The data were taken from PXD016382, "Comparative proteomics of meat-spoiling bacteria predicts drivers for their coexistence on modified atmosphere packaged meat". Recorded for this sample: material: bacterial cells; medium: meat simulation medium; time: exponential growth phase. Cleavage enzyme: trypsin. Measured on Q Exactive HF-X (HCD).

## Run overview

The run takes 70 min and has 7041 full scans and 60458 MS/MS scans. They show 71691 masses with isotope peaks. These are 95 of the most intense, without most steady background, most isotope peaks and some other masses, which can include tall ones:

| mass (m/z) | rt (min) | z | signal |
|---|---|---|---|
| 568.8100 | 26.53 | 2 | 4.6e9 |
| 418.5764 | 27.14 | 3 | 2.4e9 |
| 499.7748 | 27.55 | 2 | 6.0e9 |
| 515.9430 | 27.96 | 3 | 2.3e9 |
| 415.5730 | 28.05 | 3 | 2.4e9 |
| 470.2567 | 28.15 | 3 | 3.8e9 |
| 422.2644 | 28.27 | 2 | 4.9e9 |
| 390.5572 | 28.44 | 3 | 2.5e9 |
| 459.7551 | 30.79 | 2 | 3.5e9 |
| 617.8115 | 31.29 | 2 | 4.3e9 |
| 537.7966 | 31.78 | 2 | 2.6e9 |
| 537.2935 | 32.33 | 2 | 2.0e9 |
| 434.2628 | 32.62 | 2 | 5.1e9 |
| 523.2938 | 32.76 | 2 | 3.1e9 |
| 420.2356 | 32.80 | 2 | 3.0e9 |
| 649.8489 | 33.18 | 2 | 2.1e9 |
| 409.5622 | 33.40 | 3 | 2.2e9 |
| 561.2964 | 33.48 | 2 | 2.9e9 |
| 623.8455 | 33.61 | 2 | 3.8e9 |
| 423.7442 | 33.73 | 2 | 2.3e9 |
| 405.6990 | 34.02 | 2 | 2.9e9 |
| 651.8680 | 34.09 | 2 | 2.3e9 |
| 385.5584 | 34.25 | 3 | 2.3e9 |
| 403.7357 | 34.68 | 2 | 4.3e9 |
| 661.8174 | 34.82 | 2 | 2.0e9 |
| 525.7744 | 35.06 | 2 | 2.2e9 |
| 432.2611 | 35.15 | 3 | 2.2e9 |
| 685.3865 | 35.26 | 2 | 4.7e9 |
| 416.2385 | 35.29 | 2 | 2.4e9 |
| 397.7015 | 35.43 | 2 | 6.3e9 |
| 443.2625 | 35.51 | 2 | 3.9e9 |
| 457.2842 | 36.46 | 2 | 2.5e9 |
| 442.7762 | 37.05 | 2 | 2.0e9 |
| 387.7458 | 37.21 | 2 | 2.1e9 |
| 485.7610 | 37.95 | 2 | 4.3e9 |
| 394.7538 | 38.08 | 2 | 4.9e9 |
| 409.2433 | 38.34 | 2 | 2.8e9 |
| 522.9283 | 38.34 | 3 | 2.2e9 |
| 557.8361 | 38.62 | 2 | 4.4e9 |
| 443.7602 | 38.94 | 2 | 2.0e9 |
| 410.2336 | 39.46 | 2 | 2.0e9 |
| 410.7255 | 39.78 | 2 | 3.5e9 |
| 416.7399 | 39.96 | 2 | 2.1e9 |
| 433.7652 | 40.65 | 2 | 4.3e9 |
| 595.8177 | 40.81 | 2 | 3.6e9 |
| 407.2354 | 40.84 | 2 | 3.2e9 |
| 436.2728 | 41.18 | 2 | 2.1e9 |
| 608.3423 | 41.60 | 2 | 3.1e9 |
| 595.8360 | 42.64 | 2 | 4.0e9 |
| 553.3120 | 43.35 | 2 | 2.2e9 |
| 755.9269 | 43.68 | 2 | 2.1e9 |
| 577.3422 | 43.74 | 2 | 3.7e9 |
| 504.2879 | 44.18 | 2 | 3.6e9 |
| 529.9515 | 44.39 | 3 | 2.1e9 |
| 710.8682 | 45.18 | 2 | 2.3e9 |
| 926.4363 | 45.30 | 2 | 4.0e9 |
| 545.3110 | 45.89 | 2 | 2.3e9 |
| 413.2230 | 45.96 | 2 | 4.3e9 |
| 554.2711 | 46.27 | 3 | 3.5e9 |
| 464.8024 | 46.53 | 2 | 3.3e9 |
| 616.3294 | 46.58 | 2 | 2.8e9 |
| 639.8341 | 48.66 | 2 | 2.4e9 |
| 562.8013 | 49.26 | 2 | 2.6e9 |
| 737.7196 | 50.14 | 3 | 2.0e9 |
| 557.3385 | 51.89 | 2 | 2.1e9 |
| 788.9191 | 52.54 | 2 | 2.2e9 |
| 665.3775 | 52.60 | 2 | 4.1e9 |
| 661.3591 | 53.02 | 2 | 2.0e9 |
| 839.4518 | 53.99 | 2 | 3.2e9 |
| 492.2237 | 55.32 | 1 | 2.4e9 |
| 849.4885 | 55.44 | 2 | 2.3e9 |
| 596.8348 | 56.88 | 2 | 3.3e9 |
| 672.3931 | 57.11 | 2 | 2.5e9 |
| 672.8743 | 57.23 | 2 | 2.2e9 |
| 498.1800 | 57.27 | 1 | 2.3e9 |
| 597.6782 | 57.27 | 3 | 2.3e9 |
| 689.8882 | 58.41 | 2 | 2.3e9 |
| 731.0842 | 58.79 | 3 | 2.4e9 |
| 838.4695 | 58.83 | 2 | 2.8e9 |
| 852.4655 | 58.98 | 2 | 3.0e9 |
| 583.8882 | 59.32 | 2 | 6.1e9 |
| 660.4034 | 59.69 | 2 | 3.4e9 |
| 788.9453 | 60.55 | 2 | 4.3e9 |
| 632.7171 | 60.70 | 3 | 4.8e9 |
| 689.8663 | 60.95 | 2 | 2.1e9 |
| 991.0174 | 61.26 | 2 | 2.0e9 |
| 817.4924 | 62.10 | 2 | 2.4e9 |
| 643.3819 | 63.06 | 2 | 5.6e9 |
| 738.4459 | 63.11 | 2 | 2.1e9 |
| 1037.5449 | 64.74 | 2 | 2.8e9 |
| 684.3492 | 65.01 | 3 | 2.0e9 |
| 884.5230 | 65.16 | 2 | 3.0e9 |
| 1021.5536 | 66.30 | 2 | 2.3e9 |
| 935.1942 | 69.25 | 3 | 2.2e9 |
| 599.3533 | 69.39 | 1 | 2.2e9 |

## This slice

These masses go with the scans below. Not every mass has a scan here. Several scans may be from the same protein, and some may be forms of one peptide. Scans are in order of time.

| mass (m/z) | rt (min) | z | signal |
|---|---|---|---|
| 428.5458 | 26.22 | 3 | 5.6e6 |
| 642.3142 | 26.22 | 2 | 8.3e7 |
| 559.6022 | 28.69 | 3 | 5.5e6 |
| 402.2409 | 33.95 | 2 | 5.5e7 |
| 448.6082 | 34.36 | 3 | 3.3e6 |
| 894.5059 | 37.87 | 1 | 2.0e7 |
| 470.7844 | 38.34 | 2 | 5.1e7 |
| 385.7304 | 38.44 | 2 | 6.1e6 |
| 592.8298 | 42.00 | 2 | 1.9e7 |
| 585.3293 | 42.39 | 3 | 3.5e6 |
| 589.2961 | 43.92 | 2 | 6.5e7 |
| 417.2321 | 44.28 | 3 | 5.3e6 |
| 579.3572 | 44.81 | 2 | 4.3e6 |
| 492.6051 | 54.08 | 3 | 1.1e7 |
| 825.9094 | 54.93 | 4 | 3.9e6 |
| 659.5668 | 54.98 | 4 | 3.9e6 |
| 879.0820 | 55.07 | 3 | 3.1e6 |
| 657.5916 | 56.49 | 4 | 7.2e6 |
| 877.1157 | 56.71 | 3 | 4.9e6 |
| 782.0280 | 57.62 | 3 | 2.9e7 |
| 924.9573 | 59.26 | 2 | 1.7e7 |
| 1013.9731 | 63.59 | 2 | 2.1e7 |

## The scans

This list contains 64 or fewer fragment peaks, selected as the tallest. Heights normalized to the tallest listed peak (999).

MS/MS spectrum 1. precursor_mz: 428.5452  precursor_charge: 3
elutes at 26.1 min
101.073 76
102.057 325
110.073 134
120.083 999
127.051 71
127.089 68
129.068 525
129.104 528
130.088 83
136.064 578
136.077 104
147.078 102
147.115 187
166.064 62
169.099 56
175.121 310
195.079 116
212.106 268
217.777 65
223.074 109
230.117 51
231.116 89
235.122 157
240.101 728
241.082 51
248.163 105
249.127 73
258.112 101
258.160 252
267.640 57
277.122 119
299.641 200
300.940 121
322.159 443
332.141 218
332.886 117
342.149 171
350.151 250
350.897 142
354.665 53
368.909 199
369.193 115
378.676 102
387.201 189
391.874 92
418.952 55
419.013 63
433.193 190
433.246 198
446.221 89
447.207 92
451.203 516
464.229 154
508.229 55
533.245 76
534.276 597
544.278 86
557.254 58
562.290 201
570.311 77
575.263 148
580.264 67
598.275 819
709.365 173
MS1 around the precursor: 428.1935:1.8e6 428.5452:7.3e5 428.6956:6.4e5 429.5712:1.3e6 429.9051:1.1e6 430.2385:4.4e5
Putative peptide: HPDPQFEGQTK
Probability correct: 0.99
Peak identities: y1 = 147.115, y2 = 248.163, y4 = 433.246, y5 = 562.290, y6 = 709.365, b2 = 235.122, b3 = 350.151, b4 = 447.207, b5 = 575.263, y1-H2O = 129.104, y1-NH3 = 130.088, y5-H2O = 544.278, b3-H2O = 332.141, b5-H2O = 557.254, a3 = 322.159, imm(Q) = 101.073, imm(E) = 102.057, imm(H) = 110.073, imm(F) = 120.083

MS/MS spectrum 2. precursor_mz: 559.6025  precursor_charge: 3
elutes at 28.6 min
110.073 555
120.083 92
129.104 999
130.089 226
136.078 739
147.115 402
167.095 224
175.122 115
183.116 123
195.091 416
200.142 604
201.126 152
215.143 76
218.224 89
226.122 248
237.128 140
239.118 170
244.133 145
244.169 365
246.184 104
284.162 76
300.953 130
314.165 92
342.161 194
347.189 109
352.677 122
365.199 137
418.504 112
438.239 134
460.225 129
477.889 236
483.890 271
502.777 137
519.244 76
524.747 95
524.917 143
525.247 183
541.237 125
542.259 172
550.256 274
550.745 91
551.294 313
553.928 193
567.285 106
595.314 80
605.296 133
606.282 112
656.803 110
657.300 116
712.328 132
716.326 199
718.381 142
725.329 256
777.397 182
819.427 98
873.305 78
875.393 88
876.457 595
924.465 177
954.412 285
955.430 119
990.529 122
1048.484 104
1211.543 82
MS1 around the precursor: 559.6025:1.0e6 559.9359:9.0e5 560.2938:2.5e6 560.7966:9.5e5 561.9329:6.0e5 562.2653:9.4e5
Putative peptide: NIHTYEGGTHESGFK
Probability correct: 0.99
Peak identities: y1 = 147.115, y4 = 438.239, y5 = 567.285, y6++ = 352.677, y9++ = 460.225, y10 = 1048.484, y10++ = 524.747, y11 = 1211.543, y11++ = 606.282, y12++ = 656.803, y13++ = 725.329, y13+++ = 483.890, b3 = 365.199, y1-H2O = 129.104, y1-NH3 = 130.089, y5-NH3 = 550.256, y13-H2O++ = 716.326, b3-H2O = 347.189, b9-H2O = 955.430, a2 = 200.142, precursor-NH3+++ = 553.928, imm(H) = 110.073, imm(F) = 120.083, imm(Y) = 136.078, y12++ M+1 = 657.300

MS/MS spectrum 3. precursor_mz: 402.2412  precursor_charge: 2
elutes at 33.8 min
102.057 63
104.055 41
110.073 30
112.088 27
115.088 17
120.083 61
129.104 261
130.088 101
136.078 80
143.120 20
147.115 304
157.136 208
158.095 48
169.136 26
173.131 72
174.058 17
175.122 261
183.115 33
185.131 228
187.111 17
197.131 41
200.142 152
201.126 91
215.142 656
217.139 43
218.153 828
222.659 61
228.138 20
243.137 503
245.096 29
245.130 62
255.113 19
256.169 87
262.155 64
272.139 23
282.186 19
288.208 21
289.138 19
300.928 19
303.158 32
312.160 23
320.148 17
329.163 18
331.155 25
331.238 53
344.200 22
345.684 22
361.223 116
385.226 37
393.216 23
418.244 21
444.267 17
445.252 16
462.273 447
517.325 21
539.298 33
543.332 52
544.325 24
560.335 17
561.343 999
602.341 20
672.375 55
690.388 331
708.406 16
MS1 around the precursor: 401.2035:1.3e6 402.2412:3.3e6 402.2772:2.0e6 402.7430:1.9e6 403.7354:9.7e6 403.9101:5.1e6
Putative peptide: LEVTVSR
Probability correct: 0.99
Peak identities: y1 = 175.122, y2 = 262.155, y3 = 361.223, y4 = 462.273, y5 = 561.343, y6 = 690.388, b2 = 243.137, y1-NH3 = 158.095, y2-NH3 = 245.130, y3-NH3 = 344.200, y4-H2O = 444.267, y5-H2O = 543.332, y6-H2O = 672.375, a2 = 215.142, internal-VT-CO = 173.131, internal-VT-H2O = 183.115, internal-VS = 187.111, internal-VT = 201.126, imm(E) = 102.057, imm(R-NH3) = 112.088

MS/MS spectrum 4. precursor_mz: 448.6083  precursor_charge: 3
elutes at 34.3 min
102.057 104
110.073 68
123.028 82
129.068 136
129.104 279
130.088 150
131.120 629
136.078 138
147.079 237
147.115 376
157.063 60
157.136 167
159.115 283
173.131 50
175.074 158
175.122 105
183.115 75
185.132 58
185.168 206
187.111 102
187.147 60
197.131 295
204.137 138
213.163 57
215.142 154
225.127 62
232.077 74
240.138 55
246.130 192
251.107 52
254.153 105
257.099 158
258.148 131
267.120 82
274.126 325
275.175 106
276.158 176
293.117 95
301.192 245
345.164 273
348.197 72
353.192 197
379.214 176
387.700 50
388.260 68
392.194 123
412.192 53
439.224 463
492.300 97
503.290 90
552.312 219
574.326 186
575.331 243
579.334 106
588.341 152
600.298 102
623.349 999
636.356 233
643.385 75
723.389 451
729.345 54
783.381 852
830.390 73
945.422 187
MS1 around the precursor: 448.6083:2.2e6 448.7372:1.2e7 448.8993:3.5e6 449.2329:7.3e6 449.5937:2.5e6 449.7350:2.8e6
Putative peptide: KKSGLEISSLPGK
Probability correct: 0.90
Peak identities: y1 = 147.115, y2 = 204.137, y3 = 301.192, y6 = 588.341, b2++ = 129.104, b6 = 643.385, y1-NH3 = 130.088, y2-NH3 = 187.111, imm(E) = 102.057
Probable co-eluting peptide: LC[+57.0215]AIYEK, 2+, precursor 448.74. Ions: b2 = 274.126, y2 = 276.158, b3 = 345.164, y3 = 439.224, y4 = 552.312, y5 = 623.349, y6 = 783.381

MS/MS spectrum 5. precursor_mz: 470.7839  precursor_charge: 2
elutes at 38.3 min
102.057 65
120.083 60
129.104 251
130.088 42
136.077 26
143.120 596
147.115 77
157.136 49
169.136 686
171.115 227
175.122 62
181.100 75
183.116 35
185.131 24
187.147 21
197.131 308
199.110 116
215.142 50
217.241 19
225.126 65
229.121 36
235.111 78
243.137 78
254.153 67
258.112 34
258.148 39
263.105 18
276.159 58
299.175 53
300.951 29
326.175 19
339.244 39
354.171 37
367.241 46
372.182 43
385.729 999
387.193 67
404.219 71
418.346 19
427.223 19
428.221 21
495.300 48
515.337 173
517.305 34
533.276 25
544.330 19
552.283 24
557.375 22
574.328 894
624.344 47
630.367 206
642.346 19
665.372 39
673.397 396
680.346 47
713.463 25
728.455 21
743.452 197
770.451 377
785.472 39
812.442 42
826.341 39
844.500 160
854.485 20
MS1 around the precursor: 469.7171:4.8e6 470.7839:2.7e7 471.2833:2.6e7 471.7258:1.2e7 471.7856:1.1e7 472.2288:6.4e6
Putative peptide: GIPVGIQEK
Probability correct: 0.99
Peak identities: y1 = 147.115, y2 = 276.159, y3 = 404.219, y4 = 517.305, y5 = 574.328, y6 = 673.397, y7 = 770.451, y7++ = 385.729, b2 = 171.115, b4 = 367.241, y1-H2O = 129.104, y1-NH3 = 130.088, y2-H2O = 258.148, y3-NH3 = 387.193, a2 = 143.120, a4 = 339.244, internal-PV-CO = 169.136, internal-PV = 197.131, internal-PVG = 254.153, internal-QE = 258.112, internal-GIQ = 299.175, internal-GIQE = 428.221, internal-PVGIQ = 495.300, internal-PVGIQE = 624.344, imm(E) = 102.057

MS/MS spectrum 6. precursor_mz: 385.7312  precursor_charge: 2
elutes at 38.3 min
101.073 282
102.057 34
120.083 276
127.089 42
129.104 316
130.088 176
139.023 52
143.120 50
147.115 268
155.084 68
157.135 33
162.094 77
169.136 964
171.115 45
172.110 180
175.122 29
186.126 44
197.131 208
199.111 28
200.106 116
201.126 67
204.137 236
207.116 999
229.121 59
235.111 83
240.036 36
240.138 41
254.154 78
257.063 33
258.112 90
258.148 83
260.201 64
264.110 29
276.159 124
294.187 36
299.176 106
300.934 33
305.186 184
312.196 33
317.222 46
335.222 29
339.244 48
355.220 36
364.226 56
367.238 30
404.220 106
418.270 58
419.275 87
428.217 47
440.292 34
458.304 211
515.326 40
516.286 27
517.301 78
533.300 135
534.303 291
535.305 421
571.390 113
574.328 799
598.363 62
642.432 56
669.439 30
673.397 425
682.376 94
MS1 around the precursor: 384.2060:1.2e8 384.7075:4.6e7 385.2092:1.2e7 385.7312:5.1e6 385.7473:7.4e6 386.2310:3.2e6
Relative to scan 5, the neutral mass is about 170.11 Da lighter. Shared peaks include that scan's y1, y2, y3, y4, y5 and y6. Moved by the same mass: scan 5's b4 to 197.131 (b2 here).
Putative peptide: PVGIQEK
Probability correct: 0.99
Peak identities: y1 = 147.115, y2 = 276.159, y3 = 404.220, y4 = 517.301, y5 = 574.328, y6 = 673.397, b2 = 197.131, b3 = 254.154, b4 = 367.238, y1-H2O = 129.104, y1-NH3 = 130.088, y2-H2O = 258.148, a2 = 169.136, a4 = 339.244, internal-GIQ = 299.176, internal-GIQE = 428.217, imm(Q) = 101.073, imm(E) = 102.057

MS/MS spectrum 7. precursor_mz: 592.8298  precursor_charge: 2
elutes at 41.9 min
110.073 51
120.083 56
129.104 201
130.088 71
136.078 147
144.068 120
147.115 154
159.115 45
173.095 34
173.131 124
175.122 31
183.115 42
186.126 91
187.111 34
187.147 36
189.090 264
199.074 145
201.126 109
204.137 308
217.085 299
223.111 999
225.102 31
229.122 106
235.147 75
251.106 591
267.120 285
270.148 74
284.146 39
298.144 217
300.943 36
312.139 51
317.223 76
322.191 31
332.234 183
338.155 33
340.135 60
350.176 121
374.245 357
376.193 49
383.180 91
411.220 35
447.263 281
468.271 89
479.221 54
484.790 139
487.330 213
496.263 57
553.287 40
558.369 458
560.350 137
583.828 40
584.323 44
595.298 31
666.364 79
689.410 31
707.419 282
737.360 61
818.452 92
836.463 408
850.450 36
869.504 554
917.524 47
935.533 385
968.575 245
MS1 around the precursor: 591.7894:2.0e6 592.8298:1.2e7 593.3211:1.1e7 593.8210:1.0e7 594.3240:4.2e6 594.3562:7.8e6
Putative peptide: SYVEFLNGKK
Probability correct: 0.85
Could also be: SYVEFLNKGK (prob. 0.10)
The order of two neighbouring residues is in doubt.
Peak identities under the best match: y1 = 147.115, y3 = 332.234, b2 = 251.106, b3 = 350.176, b4 = 479.221, y1-H2O = 129.104, y1-NH3 = 130.088, y6-NH3 = 689.410, y7-NH3 = 818.452, y8-NH3 = 917.524, a2 = 223.111, precursor-H2O++ = 583.828, internal-VEF = 376.193, imm(F) = 120.083, imm(Y) = 136.078

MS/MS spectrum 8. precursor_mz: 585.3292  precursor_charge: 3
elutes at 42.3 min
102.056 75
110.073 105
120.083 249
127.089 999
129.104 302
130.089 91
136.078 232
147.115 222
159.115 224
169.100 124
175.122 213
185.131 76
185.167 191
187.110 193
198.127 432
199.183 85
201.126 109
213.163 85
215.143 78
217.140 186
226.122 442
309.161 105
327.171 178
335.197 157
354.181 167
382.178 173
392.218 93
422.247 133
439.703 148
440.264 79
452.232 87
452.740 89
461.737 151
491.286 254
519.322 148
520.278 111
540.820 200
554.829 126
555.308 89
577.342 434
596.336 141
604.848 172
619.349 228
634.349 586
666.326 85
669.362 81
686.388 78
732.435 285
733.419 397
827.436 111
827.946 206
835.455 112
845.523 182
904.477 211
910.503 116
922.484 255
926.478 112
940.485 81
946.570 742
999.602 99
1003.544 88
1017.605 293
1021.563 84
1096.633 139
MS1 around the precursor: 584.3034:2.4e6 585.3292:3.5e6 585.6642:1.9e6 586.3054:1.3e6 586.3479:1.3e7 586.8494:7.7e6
Putative peptide: VSGGLHGVGASVVN[+0.9840]ALSTK
Probability correct: 0.99
Peak identities: y1 = 147.115, y3 = 335.197, y5 = 519.322, y6 = 634.349, y7 = 733.419, y18++ = 827.946, b2 = 187.110, b10 = 835.455, b11 = 922.484, b12 = 1021.563, y1-H2O = 129.104, y1-NH3 = 130.089, b2-H2O = 169.100, b3-H2O = 226.122, b11-H2O = 904.477, b11-H2O++ = 452.740, b12-H2O = 1003.544, a2 = 159.115, imm(H) = 110.073

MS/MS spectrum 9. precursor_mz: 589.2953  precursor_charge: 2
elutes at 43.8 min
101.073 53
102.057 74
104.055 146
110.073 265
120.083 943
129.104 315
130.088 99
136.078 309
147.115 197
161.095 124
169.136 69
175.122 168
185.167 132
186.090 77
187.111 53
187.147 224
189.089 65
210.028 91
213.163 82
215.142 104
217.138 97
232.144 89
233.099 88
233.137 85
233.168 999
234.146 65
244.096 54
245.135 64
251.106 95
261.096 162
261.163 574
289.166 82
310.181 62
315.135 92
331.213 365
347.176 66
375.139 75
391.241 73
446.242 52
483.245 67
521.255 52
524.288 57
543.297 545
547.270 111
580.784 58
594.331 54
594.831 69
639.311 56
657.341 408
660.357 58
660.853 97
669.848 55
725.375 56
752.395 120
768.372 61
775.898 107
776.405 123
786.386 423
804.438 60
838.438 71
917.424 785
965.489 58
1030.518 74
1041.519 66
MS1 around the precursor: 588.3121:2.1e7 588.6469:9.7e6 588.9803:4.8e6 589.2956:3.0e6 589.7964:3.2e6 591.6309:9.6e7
Putative peptide: FLMENPDVGR
Probability correct: 0.99
Peak identities: y1 = 175.122, y2 = 232.144, y3 = 331.213, y4 = 446.242, y5 = 543.297, y6 = 657.341, y7 = 786.386, y8 = 917.424, y9 = 1030.518, b2 = 261.163, b4 = 521.255, y7-H2O = 768.372, a2 = 233.168, precursor-NH3++ = 580.784, internal-LM-CO = 217.138, internal-ME-CO = 233.099, internal-EN = 244.096, internal-LM = 245.135, internal-ME = 261.096, internal-MEN = 375.139, imm(E) = 102.057, imm(M) = 104.055, imm(F) = 120.083

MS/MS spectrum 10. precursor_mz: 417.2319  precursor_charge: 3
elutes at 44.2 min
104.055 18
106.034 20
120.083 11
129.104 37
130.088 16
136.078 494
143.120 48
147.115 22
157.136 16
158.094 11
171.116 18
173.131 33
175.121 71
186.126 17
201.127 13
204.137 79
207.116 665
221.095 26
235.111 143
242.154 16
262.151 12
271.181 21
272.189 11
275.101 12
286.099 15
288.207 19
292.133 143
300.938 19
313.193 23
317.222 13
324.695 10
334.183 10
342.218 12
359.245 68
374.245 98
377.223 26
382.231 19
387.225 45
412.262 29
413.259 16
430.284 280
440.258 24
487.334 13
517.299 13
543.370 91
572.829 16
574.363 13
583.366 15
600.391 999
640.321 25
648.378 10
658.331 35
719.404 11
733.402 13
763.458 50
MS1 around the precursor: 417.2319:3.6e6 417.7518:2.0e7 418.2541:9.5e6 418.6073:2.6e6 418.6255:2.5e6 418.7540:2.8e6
Putative peptide: none found

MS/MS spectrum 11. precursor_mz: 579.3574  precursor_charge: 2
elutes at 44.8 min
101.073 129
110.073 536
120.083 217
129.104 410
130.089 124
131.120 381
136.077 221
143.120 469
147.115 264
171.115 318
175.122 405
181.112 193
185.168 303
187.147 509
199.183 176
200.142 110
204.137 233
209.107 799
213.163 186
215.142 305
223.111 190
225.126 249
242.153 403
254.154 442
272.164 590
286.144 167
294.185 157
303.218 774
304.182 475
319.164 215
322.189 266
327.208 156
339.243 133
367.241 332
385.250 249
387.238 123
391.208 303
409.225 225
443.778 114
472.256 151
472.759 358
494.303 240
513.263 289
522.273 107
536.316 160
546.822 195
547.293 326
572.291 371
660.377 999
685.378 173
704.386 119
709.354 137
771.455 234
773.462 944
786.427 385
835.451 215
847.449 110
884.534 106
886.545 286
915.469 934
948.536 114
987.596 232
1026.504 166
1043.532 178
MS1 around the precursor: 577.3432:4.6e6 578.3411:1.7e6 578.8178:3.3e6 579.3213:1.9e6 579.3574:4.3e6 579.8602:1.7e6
Putative peptide: GLTLIIEDKR
Probability correct: 0.99
Peak identities: y1 = 175.122, y2 = 303.218, y4 = 547.293, y5 = 660.377, y6 = 773.462, y6++ = 387.238, y7 = 886.545, y7++ = 443.778, y8 = 987.596, y8++ = 494.303, b2 = 171.115, b3 = 272.164, b4 = 385.250, b3-H2O = 254.154, b4-H2O = 367.241, a2 = 143.120
Probable co-eluting peptide: IQETLYFSR, 2+, precursor 578.81. Ions: b2 = 242.153, y3 = 409.225, y4 = 572.291, y5 = 685.378, y6 = 786.427, y7 = 915.469, y8 = 1043.532

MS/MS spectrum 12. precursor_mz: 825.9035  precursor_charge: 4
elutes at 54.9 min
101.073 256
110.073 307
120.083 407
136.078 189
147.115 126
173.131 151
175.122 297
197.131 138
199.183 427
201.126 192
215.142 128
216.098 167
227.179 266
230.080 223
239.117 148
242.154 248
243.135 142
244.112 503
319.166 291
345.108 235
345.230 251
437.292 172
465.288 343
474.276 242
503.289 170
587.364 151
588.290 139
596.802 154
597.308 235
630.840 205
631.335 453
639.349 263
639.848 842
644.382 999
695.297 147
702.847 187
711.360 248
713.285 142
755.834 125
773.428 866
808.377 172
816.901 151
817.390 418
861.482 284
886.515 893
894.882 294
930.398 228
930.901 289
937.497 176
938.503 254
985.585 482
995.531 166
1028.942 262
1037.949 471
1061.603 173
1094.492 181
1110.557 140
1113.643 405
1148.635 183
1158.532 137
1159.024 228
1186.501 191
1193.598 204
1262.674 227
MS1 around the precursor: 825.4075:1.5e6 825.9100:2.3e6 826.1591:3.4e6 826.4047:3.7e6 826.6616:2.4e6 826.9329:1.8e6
Putative peptide: TDKHLNDIDNN[+0.9840]GGDYDASQIQVLEGLEAVR
Probability correct: 0.70
Could also be: TDKHLNDIDN[+0.9840]NGGDYDASQIQVLEGLEAVR (prob. 0.10); TDKHLN[+0.9840]DIDNNGGDYDASQIQVLEGLEAVR (prob. 0.05)
Positional isomers that this scan does not fully resolve.
Peak identities under the best match: y1 = 175.122, y3 = 345.230, y4 = 474.276, y5 = 587.364, y6 = 644.382, y7 = 773.428, y8 = 886.515, y9 = 985.585, y10 = 1113.643, b8 = 937.497, b14++ = 755.834, b16++ = 894.882, b17++ = 930.398, b19++ = 1037.949, b20++ = 1094.492, b21++ = 1158.532, b19-H2O++ = 1028.942, internal-N[+0.9840]GG = 230.080, internal-DNN[+0.9840] = 345.108, imm(Q) = 101.073, imm(H) = 110.073, imm(Y) = 136.078, b17++ M+1 = 930.901, b21++ M+1 = 1159.024

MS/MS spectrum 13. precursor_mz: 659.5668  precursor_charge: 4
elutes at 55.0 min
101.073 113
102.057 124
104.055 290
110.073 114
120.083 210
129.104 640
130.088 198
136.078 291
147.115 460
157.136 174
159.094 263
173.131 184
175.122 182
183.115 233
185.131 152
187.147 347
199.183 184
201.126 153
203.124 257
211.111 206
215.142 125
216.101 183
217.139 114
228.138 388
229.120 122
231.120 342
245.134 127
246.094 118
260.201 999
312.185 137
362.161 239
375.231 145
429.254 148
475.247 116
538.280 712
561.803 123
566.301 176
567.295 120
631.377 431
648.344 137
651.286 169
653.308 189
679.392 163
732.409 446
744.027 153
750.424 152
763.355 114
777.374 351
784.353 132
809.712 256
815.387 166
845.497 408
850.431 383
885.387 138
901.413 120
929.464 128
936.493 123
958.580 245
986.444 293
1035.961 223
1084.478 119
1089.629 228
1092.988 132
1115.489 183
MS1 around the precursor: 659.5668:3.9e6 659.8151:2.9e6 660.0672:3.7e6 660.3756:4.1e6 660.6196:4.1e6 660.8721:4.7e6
Putative peptide: YKGLGEMNAEQLWETTMDPEHR
Probability correct: 0.90
Peak identities: y1 = 175.122, y2 = 312.185, y4 = 538.280, y5 = 653.308, y6 = 784.353, y7 = 885.387, y8 = 986.444, y9 = 1115.489, y10++ = 651.286, b6 = 648.344, y12-NH3++ = 763.355, internal-GLG = 228.138, imm(Q) = 101.073, imm(E) = 102.057, imm(M) = 104.055, imm(H) = 110.073, imm(Y) = 136.078, imm(W) = 159.094
Probable co-eluting peptide: MVMLLTNAASIR, 2+, precursor 660.37. Ions: b2 = 231.120, b3 = 362.161, b4 = 475.247, y7 = 732.409, y8 = 845.497, y9 = 958.580, y10 = 1089.629

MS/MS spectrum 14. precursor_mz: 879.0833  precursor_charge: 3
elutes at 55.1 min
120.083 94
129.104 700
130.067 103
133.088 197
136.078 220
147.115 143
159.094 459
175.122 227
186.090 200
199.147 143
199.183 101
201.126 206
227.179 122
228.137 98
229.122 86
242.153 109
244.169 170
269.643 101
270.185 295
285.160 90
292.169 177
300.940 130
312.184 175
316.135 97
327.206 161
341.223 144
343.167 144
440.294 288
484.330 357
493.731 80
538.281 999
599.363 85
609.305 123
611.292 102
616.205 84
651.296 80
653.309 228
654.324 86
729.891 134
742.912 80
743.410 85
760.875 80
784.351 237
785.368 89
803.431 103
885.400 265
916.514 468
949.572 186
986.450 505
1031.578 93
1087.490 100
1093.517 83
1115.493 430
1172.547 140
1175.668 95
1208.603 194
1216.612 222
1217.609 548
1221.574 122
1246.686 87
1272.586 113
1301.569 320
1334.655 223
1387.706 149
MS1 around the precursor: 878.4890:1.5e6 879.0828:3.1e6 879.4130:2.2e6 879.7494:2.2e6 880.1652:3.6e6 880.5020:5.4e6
Same neutral mass as scan 13, in a different charge state and at about the same time. Recurring here: that scan's y2, y4, y5, y6, y7, y8, y9 and y10++.
Putative peptide: YKGLGEMNAEQLWETTMDPEHR
Probability correct: 0.99
Peak identities: y1 = 175.122, y2 = 312.184, y4 = 538.281, y4++ = 269.643, y5 = 653.309, y6 = 784.351, y7 = 885.400, y8 = 986.450, y8++ = 493.731, y9 = 1115.493, y10 = 1301.569, y10++ = 651.296, y18++ = 1087.490, y20++ = 1172.547, b2 = 292.169, b10 = 1093.517, b11 = 1221.574, b11++ = 611.292, b12 = 1334.655, b13++ = 760.875, internal-NA = 186.090, internal-GLG = 228.137, internal-QL = 242.153, internal-WE = 316.135, imm(Y) = 136.078, imm(W) = 159.094

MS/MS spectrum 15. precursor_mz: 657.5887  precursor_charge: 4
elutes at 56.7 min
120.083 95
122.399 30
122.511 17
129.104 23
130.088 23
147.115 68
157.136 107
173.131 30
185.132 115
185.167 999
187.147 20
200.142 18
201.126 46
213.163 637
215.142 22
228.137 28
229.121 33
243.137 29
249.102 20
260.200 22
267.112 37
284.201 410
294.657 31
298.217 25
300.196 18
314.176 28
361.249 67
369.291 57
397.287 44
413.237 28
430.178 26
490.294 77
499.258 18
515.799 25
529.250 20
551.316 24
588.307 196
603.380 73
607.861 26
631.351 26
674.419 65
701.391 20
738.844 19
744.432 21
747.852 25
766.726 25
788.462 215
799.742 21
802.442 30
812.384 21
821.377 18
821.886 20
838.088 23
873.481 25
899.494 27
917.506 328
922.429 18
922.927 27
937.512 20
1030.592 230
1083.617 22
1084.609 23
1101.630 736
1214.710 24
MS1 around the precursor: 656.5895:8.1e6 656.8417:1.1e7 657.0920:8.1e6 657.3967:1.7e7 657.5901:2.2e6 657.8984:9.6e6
Putative peptide: EHYVYSDKELETFLATLPENTK
Probability correct: 0.90
Peak identities: y1 = 147.115, y5 = 588.307, y5++ = 294.657, y6 = 701.391, y7 = 802.442, y8 = 873.481, b2 = 267.112, b3 = 430.178, b4 = 529.250, b12++ = 747.852, y1-H2O = 129.104, y1-NH3 = 130.088, b2-H2O = 249.102, b12-H2O++ = 738.844, b13-H2O++ = 812.384, imm(F) = 120.083
Probable co-eluting peptide: VIALENALETIK, 2+, precursor 657.40. Ions: b2 = 213.163, y2 = 260.200, b3 = 284.201, y3 = 361.249, b4 = 397.287, y4 = 490.294, y5 = 603.380, y6 = 674.419, y7 = 788.462, y8 = 917.506, y9 = 1030.592, y10 = 1101.630, y11 = 1214.710

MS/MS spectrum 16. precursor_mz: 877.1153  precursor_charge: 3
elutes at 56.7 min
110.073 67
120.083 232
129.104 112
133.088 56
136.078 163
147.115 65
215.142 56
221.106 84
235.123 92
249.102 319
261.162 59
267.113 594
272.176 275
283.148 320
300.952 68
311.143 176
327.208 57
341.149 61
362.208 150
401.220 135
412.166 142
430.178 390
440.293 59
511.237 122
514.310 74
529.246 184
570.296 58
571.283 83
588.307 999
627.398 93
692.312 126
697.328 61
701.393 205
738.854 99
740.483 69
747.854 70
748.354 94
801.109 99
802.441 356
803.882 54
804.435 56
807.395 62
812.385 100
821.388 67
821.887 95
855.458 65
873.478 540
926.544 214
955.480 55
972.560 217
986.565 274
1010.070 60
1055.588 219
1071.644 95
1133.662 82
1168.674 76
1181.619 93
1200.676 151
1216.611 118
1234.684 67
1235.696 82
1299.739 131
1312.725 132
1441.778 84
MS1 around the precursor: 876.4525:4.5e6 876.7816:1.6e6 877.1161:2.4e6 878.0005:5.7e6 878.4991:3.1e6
Putative peptide: EHYVYSDKELETFLATLPENTK via the M+2 peak
Probability correct: 0.99
Peak identities: y1 = 147.115, y3 = 362.208, y5 = 588.307, y6 = 701.393, y7 = 802.441, y8 = 873.478, y9 = 986.565, y11 = 1234.684, b2 = 267.113, b3 = 430.178, b4 = 529.246, b5 = 692.312, b11++ = 697.328, b12++ = 747.854, b13++ = 821.388, y1-H2O = 129.104, y5-H2O = 570.296, y5-NH3 = 571.283, b2-H2O = 249.102, b3-H2O = 412.166, b4-H2O = 511.237, b13-H2O++ = 812.385, internal-TL = 215.142, internal-FL = 261.162, internal-PEN = 341.149, imm(H) = 110.073, imm(F) = 120.083, imm(Y) = 136.078, b12++ M+1 = 748.354, b13++ M+1 = 821.887, y11 M+1 = 1235.696

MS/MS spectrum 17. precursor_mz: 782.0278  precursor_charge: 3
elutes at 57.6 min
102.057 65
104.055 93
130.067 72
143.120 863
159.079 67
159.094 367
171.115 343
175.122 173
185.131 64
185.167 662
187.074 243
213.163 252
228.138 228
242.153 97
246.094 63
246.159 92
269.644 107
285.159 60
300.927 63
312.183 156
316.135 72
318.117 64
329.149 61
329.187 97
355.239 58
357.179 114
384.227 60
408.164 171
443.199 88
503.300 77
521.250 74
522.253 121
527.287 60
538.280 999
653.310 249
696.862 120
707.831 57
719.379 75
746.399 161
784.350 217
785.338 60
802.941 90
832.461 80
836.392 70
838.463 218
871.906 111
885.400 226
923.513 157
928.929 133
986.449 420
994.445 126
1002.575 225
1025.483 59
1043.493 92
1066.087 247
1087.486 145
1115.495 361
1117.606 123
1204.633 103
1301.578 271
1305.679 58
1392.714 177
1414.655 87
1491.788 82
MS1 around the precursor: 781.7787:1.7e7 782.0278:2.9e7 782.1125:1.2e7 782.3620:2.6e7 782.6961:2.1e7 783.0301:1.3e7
Compared with scan 14, the neutral mass is about 291.17 Da lighter. Shared peaks include scan 14's y4++, y5, y6, y7, y8, y9, y10 and y18++. Shifted by that mass: that scan's b12 to 1043.493 (b10 here).
Putative peptide: GLGEMNAEQLWETTMDPEHR
Probability correct: 0.99
Peak identities: y1 = 175.122, y2 = 312.183, y4 = 538.280, y4++ = 269.644, y5 = 653.310, y6 = 784.350, y7 = 885.400, y7++ = 443.199, y8 = 986.449, y9 = 1115.495, y10 = 1301.578, y11 = 1414.655, y11++ = 707.831, y13++ = 836.392, y14++ = 871.906, y15++ = 928.929, y16++ = 994.445, y18++ = 1087.486, b2 = 171.115, b3 = 228.138, b4 = 357.179, b10 = 1043.493, y4-NH3 = 521.250, b10-H2O = 1025.483, a2 = 143.120, a4 = 329.187, internal-GE-CO = 159.079, internal-GE = 187.074, internal-QL = 242.153, internal-MN = 246.094, internal-WE = 316.135, internal-GEM = 318.117, internal-AEQ = 329.149, imm(E) = 102.057, imm(M) = 104.055, imm(W) = 159.094

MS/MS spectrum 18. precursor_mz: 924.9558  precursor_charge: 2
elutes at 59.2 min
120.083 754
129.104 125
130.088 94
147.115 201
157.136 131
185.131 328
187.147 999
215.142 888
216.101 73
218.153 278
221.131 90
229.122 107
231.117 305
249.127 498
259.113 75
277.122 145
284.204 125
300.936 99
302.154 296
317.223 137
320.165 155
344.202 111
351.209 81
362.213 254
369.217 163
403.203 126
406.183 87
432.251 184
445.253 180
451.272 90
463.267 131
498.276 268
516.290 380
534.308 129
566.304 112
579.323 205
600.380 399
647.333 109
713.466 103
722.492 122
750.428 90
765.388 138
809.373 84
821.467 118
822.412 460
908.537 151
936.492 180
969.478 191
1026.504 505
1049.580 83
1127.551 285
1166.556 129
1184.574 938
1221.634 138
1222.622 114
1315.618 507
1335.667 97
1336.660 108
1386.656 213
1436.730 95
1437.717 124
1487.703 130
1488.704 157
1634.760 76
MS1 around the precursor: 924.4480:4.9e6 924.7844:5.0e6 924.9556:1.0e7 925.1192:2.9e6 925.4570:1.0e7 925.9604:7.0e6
Putative peptide: TIFTAMGTGFGGEFDVAK
Probability correct: 0.99
Peak identities: y1 = 147.115, y2 = 218.153, y3 = 317.223, y4 = 432.251, y5 = 579.323, y7 = 765.388, y8 = 822.412, y9 = 969.478, y10 = 1026.504, y11 = 1127.551, y12 = 1184.574, y13 = 1315.618, y14 = 1386.656, y15 = 1487.703, y16 = 1634.760, b2 = 215.142, b3 = 362.213, b4 = 463.267, y1-H2O = 129.104, y1-NH3 = 130.088, y12-H2O = 1166.556, y16-NH3++ = 809.373, b3-H2O = 344.202, b4-H2O = 445.253, b5-H2O = 516.290, b6-H2O = 647.333, a2 = 187.147, internal-GTG = 216.101, internal-FT-CO = 221.131, internal-FT-H2O = 231.117, internal-FT = 249.127, internal-EF-H2O = 259.113, internal-EF = 277.122, internal-FTA-H2O = 302.154, internal-FTA = 320.165, imm(F) = 120.083, y15 M+1 = 1488.704
Probable co-eluting peptide: ALVETNGDIDAAIDYLR, 2+, precursor 924.98. Ions: b2 = 185.131, y3 = 451.272, y4 = 566.304, y6 = 750.428, y7 = 821.467, y8 = 936.492, y9 = 1049.580, y11 = 1221.634, y12 = 1335.667, y13 = 1436.730

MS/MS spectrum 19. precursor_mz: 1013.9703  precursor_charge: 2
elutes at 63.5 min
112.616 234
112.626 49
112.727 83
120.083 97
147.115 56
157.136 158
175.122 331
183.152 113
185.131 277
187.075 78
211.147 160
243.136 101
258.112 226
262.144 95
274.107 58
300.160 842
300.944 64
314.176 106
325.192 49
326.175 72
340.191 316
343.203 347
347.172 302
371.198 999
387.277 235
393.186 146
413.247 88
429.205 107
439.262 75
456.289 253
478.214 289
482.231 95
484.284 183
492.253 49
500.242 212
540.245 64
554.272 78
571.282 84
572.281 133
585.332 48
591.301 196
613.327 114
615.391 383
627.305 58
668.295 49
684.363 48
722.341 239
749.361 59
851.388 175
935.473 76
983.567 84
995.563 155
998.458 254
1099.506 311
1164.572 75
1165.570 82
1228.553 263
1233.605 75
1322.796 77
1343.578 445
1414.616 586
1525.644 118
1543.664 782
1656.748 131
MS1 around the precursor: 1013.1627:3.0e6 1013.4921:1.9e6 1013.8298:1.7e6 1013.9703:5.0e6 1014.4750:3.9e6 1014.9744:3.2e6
Putative peptide: LADAIEADETFEMLMGDR
Probability correct: 0.99
Peak identities: y1 = 175.122, y3 = 347.172, y4 = 478.214, y5 = 591.301, y6 = 722.341, y7 = 851.388, y8 = 998.458, y9 = 1099.506, y10 = 1228.553, y11 = 1343.578, y12 = 1414.616, y13 = 1543.664, y14 = 1656.748, b2 = 185.131, b3 = 300.160, b4 = 371.198, b5 = 484.284, b6 = 613.327, b7 = 684.363, y13-H2O = 1525.644, a2 = 157.136, a4 = 343.203, a5 = 456.289, a6 = 585.332, internal-AD = 187.075, internal-IE = 243.136, internal-ADA = 258.112, internal-AIE = 314.176, internal-DAIE = 429.205, imm(F) = 120.083
Probable co-eluting peptide: MTPLEPPTEDQAFSSQLTQSVEQVMDK, 3+, precursor 1012.83. Ions: y1 = 147.115, y2 = 262.144, y3 = 393.186, y4 = 492.253, b5 = 572.281, y6 = 749.361, y10 = 1164.572

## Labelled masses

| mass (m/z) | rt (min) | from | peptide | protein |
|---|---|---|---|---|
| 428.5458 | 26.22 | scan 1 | HPDPQFEGQTK | gyrB |
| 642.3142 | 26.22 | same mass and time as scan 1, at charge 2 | HPDPQFEGQTK | gyrB |
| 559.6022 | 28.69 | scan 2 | NIHTYEGGTHESGFK | gyrB |
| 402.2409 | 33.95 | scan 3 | LEVTVSR | gyrB |
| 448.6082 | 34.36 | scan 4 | KKSGLEISSLPGK | gyrB |
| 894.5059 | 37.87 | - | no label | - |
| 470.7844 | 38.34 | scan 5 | GIPVGIQEK | gyrB |
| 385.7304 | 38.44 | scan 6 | PVGIQEK | gyrB |
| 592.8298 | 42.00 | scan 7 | SYVEFLNGKK | gyrB |
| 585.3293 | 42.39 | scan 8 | VSGGLHGVGASVVN[+0.9840]ALSTK | gyrB |
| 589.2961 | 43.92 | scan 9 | FLMENPDVGR | gyrB |
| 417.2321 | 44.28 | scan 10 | no label | - |
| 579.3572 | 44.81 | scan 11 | GLTLIIEDKR | gyrB |
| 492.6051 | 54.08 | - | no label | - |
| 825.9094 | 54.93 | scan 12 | TDKHLNDIDNN[+0.9840]GGDYDASQIQVLEGLEAVR (site uncertain) | gyrB |
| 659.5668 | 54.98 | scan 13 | YKGLGEMNAEQLWETTMDPEHR | gyrB |
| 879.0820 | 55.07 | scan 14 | YKGLGEMNAEQLWETTMDPEHR | gyrB |
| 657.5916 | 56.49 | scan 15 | EHYVYSDKELETFLATLPENTK | gyrB |
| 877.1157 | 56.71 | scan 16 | EHYVYSDKELETFLATLPENTK via the M+2 peak | gyrB |
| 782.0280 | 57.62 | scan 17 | GLGEMNAEQLWETTMDPEHR | gyrB |
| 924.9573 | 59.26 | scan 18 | TIFTAMGTGFGGEFDVAK | gyrB |
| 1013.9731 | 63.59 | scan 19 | LADAIEADETFEMLMGDR | gyrB |

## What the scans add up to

- Scans 1, 2, 3, 4, 5, 6, 7, 8, 9, 11, 12, 13, 14, 15, 16, 17, 18 and 19: 16 peptides of DNA gyrase subunit B (gyrB, A0A1D2L125). These scans cover residues 2-31, 87-95, 121-146, 210-219, 236-245, 284-298, 339-349, 372-381, 406-418, 481-498, 554-575, 581-602 and 609-626 of its 646 residues.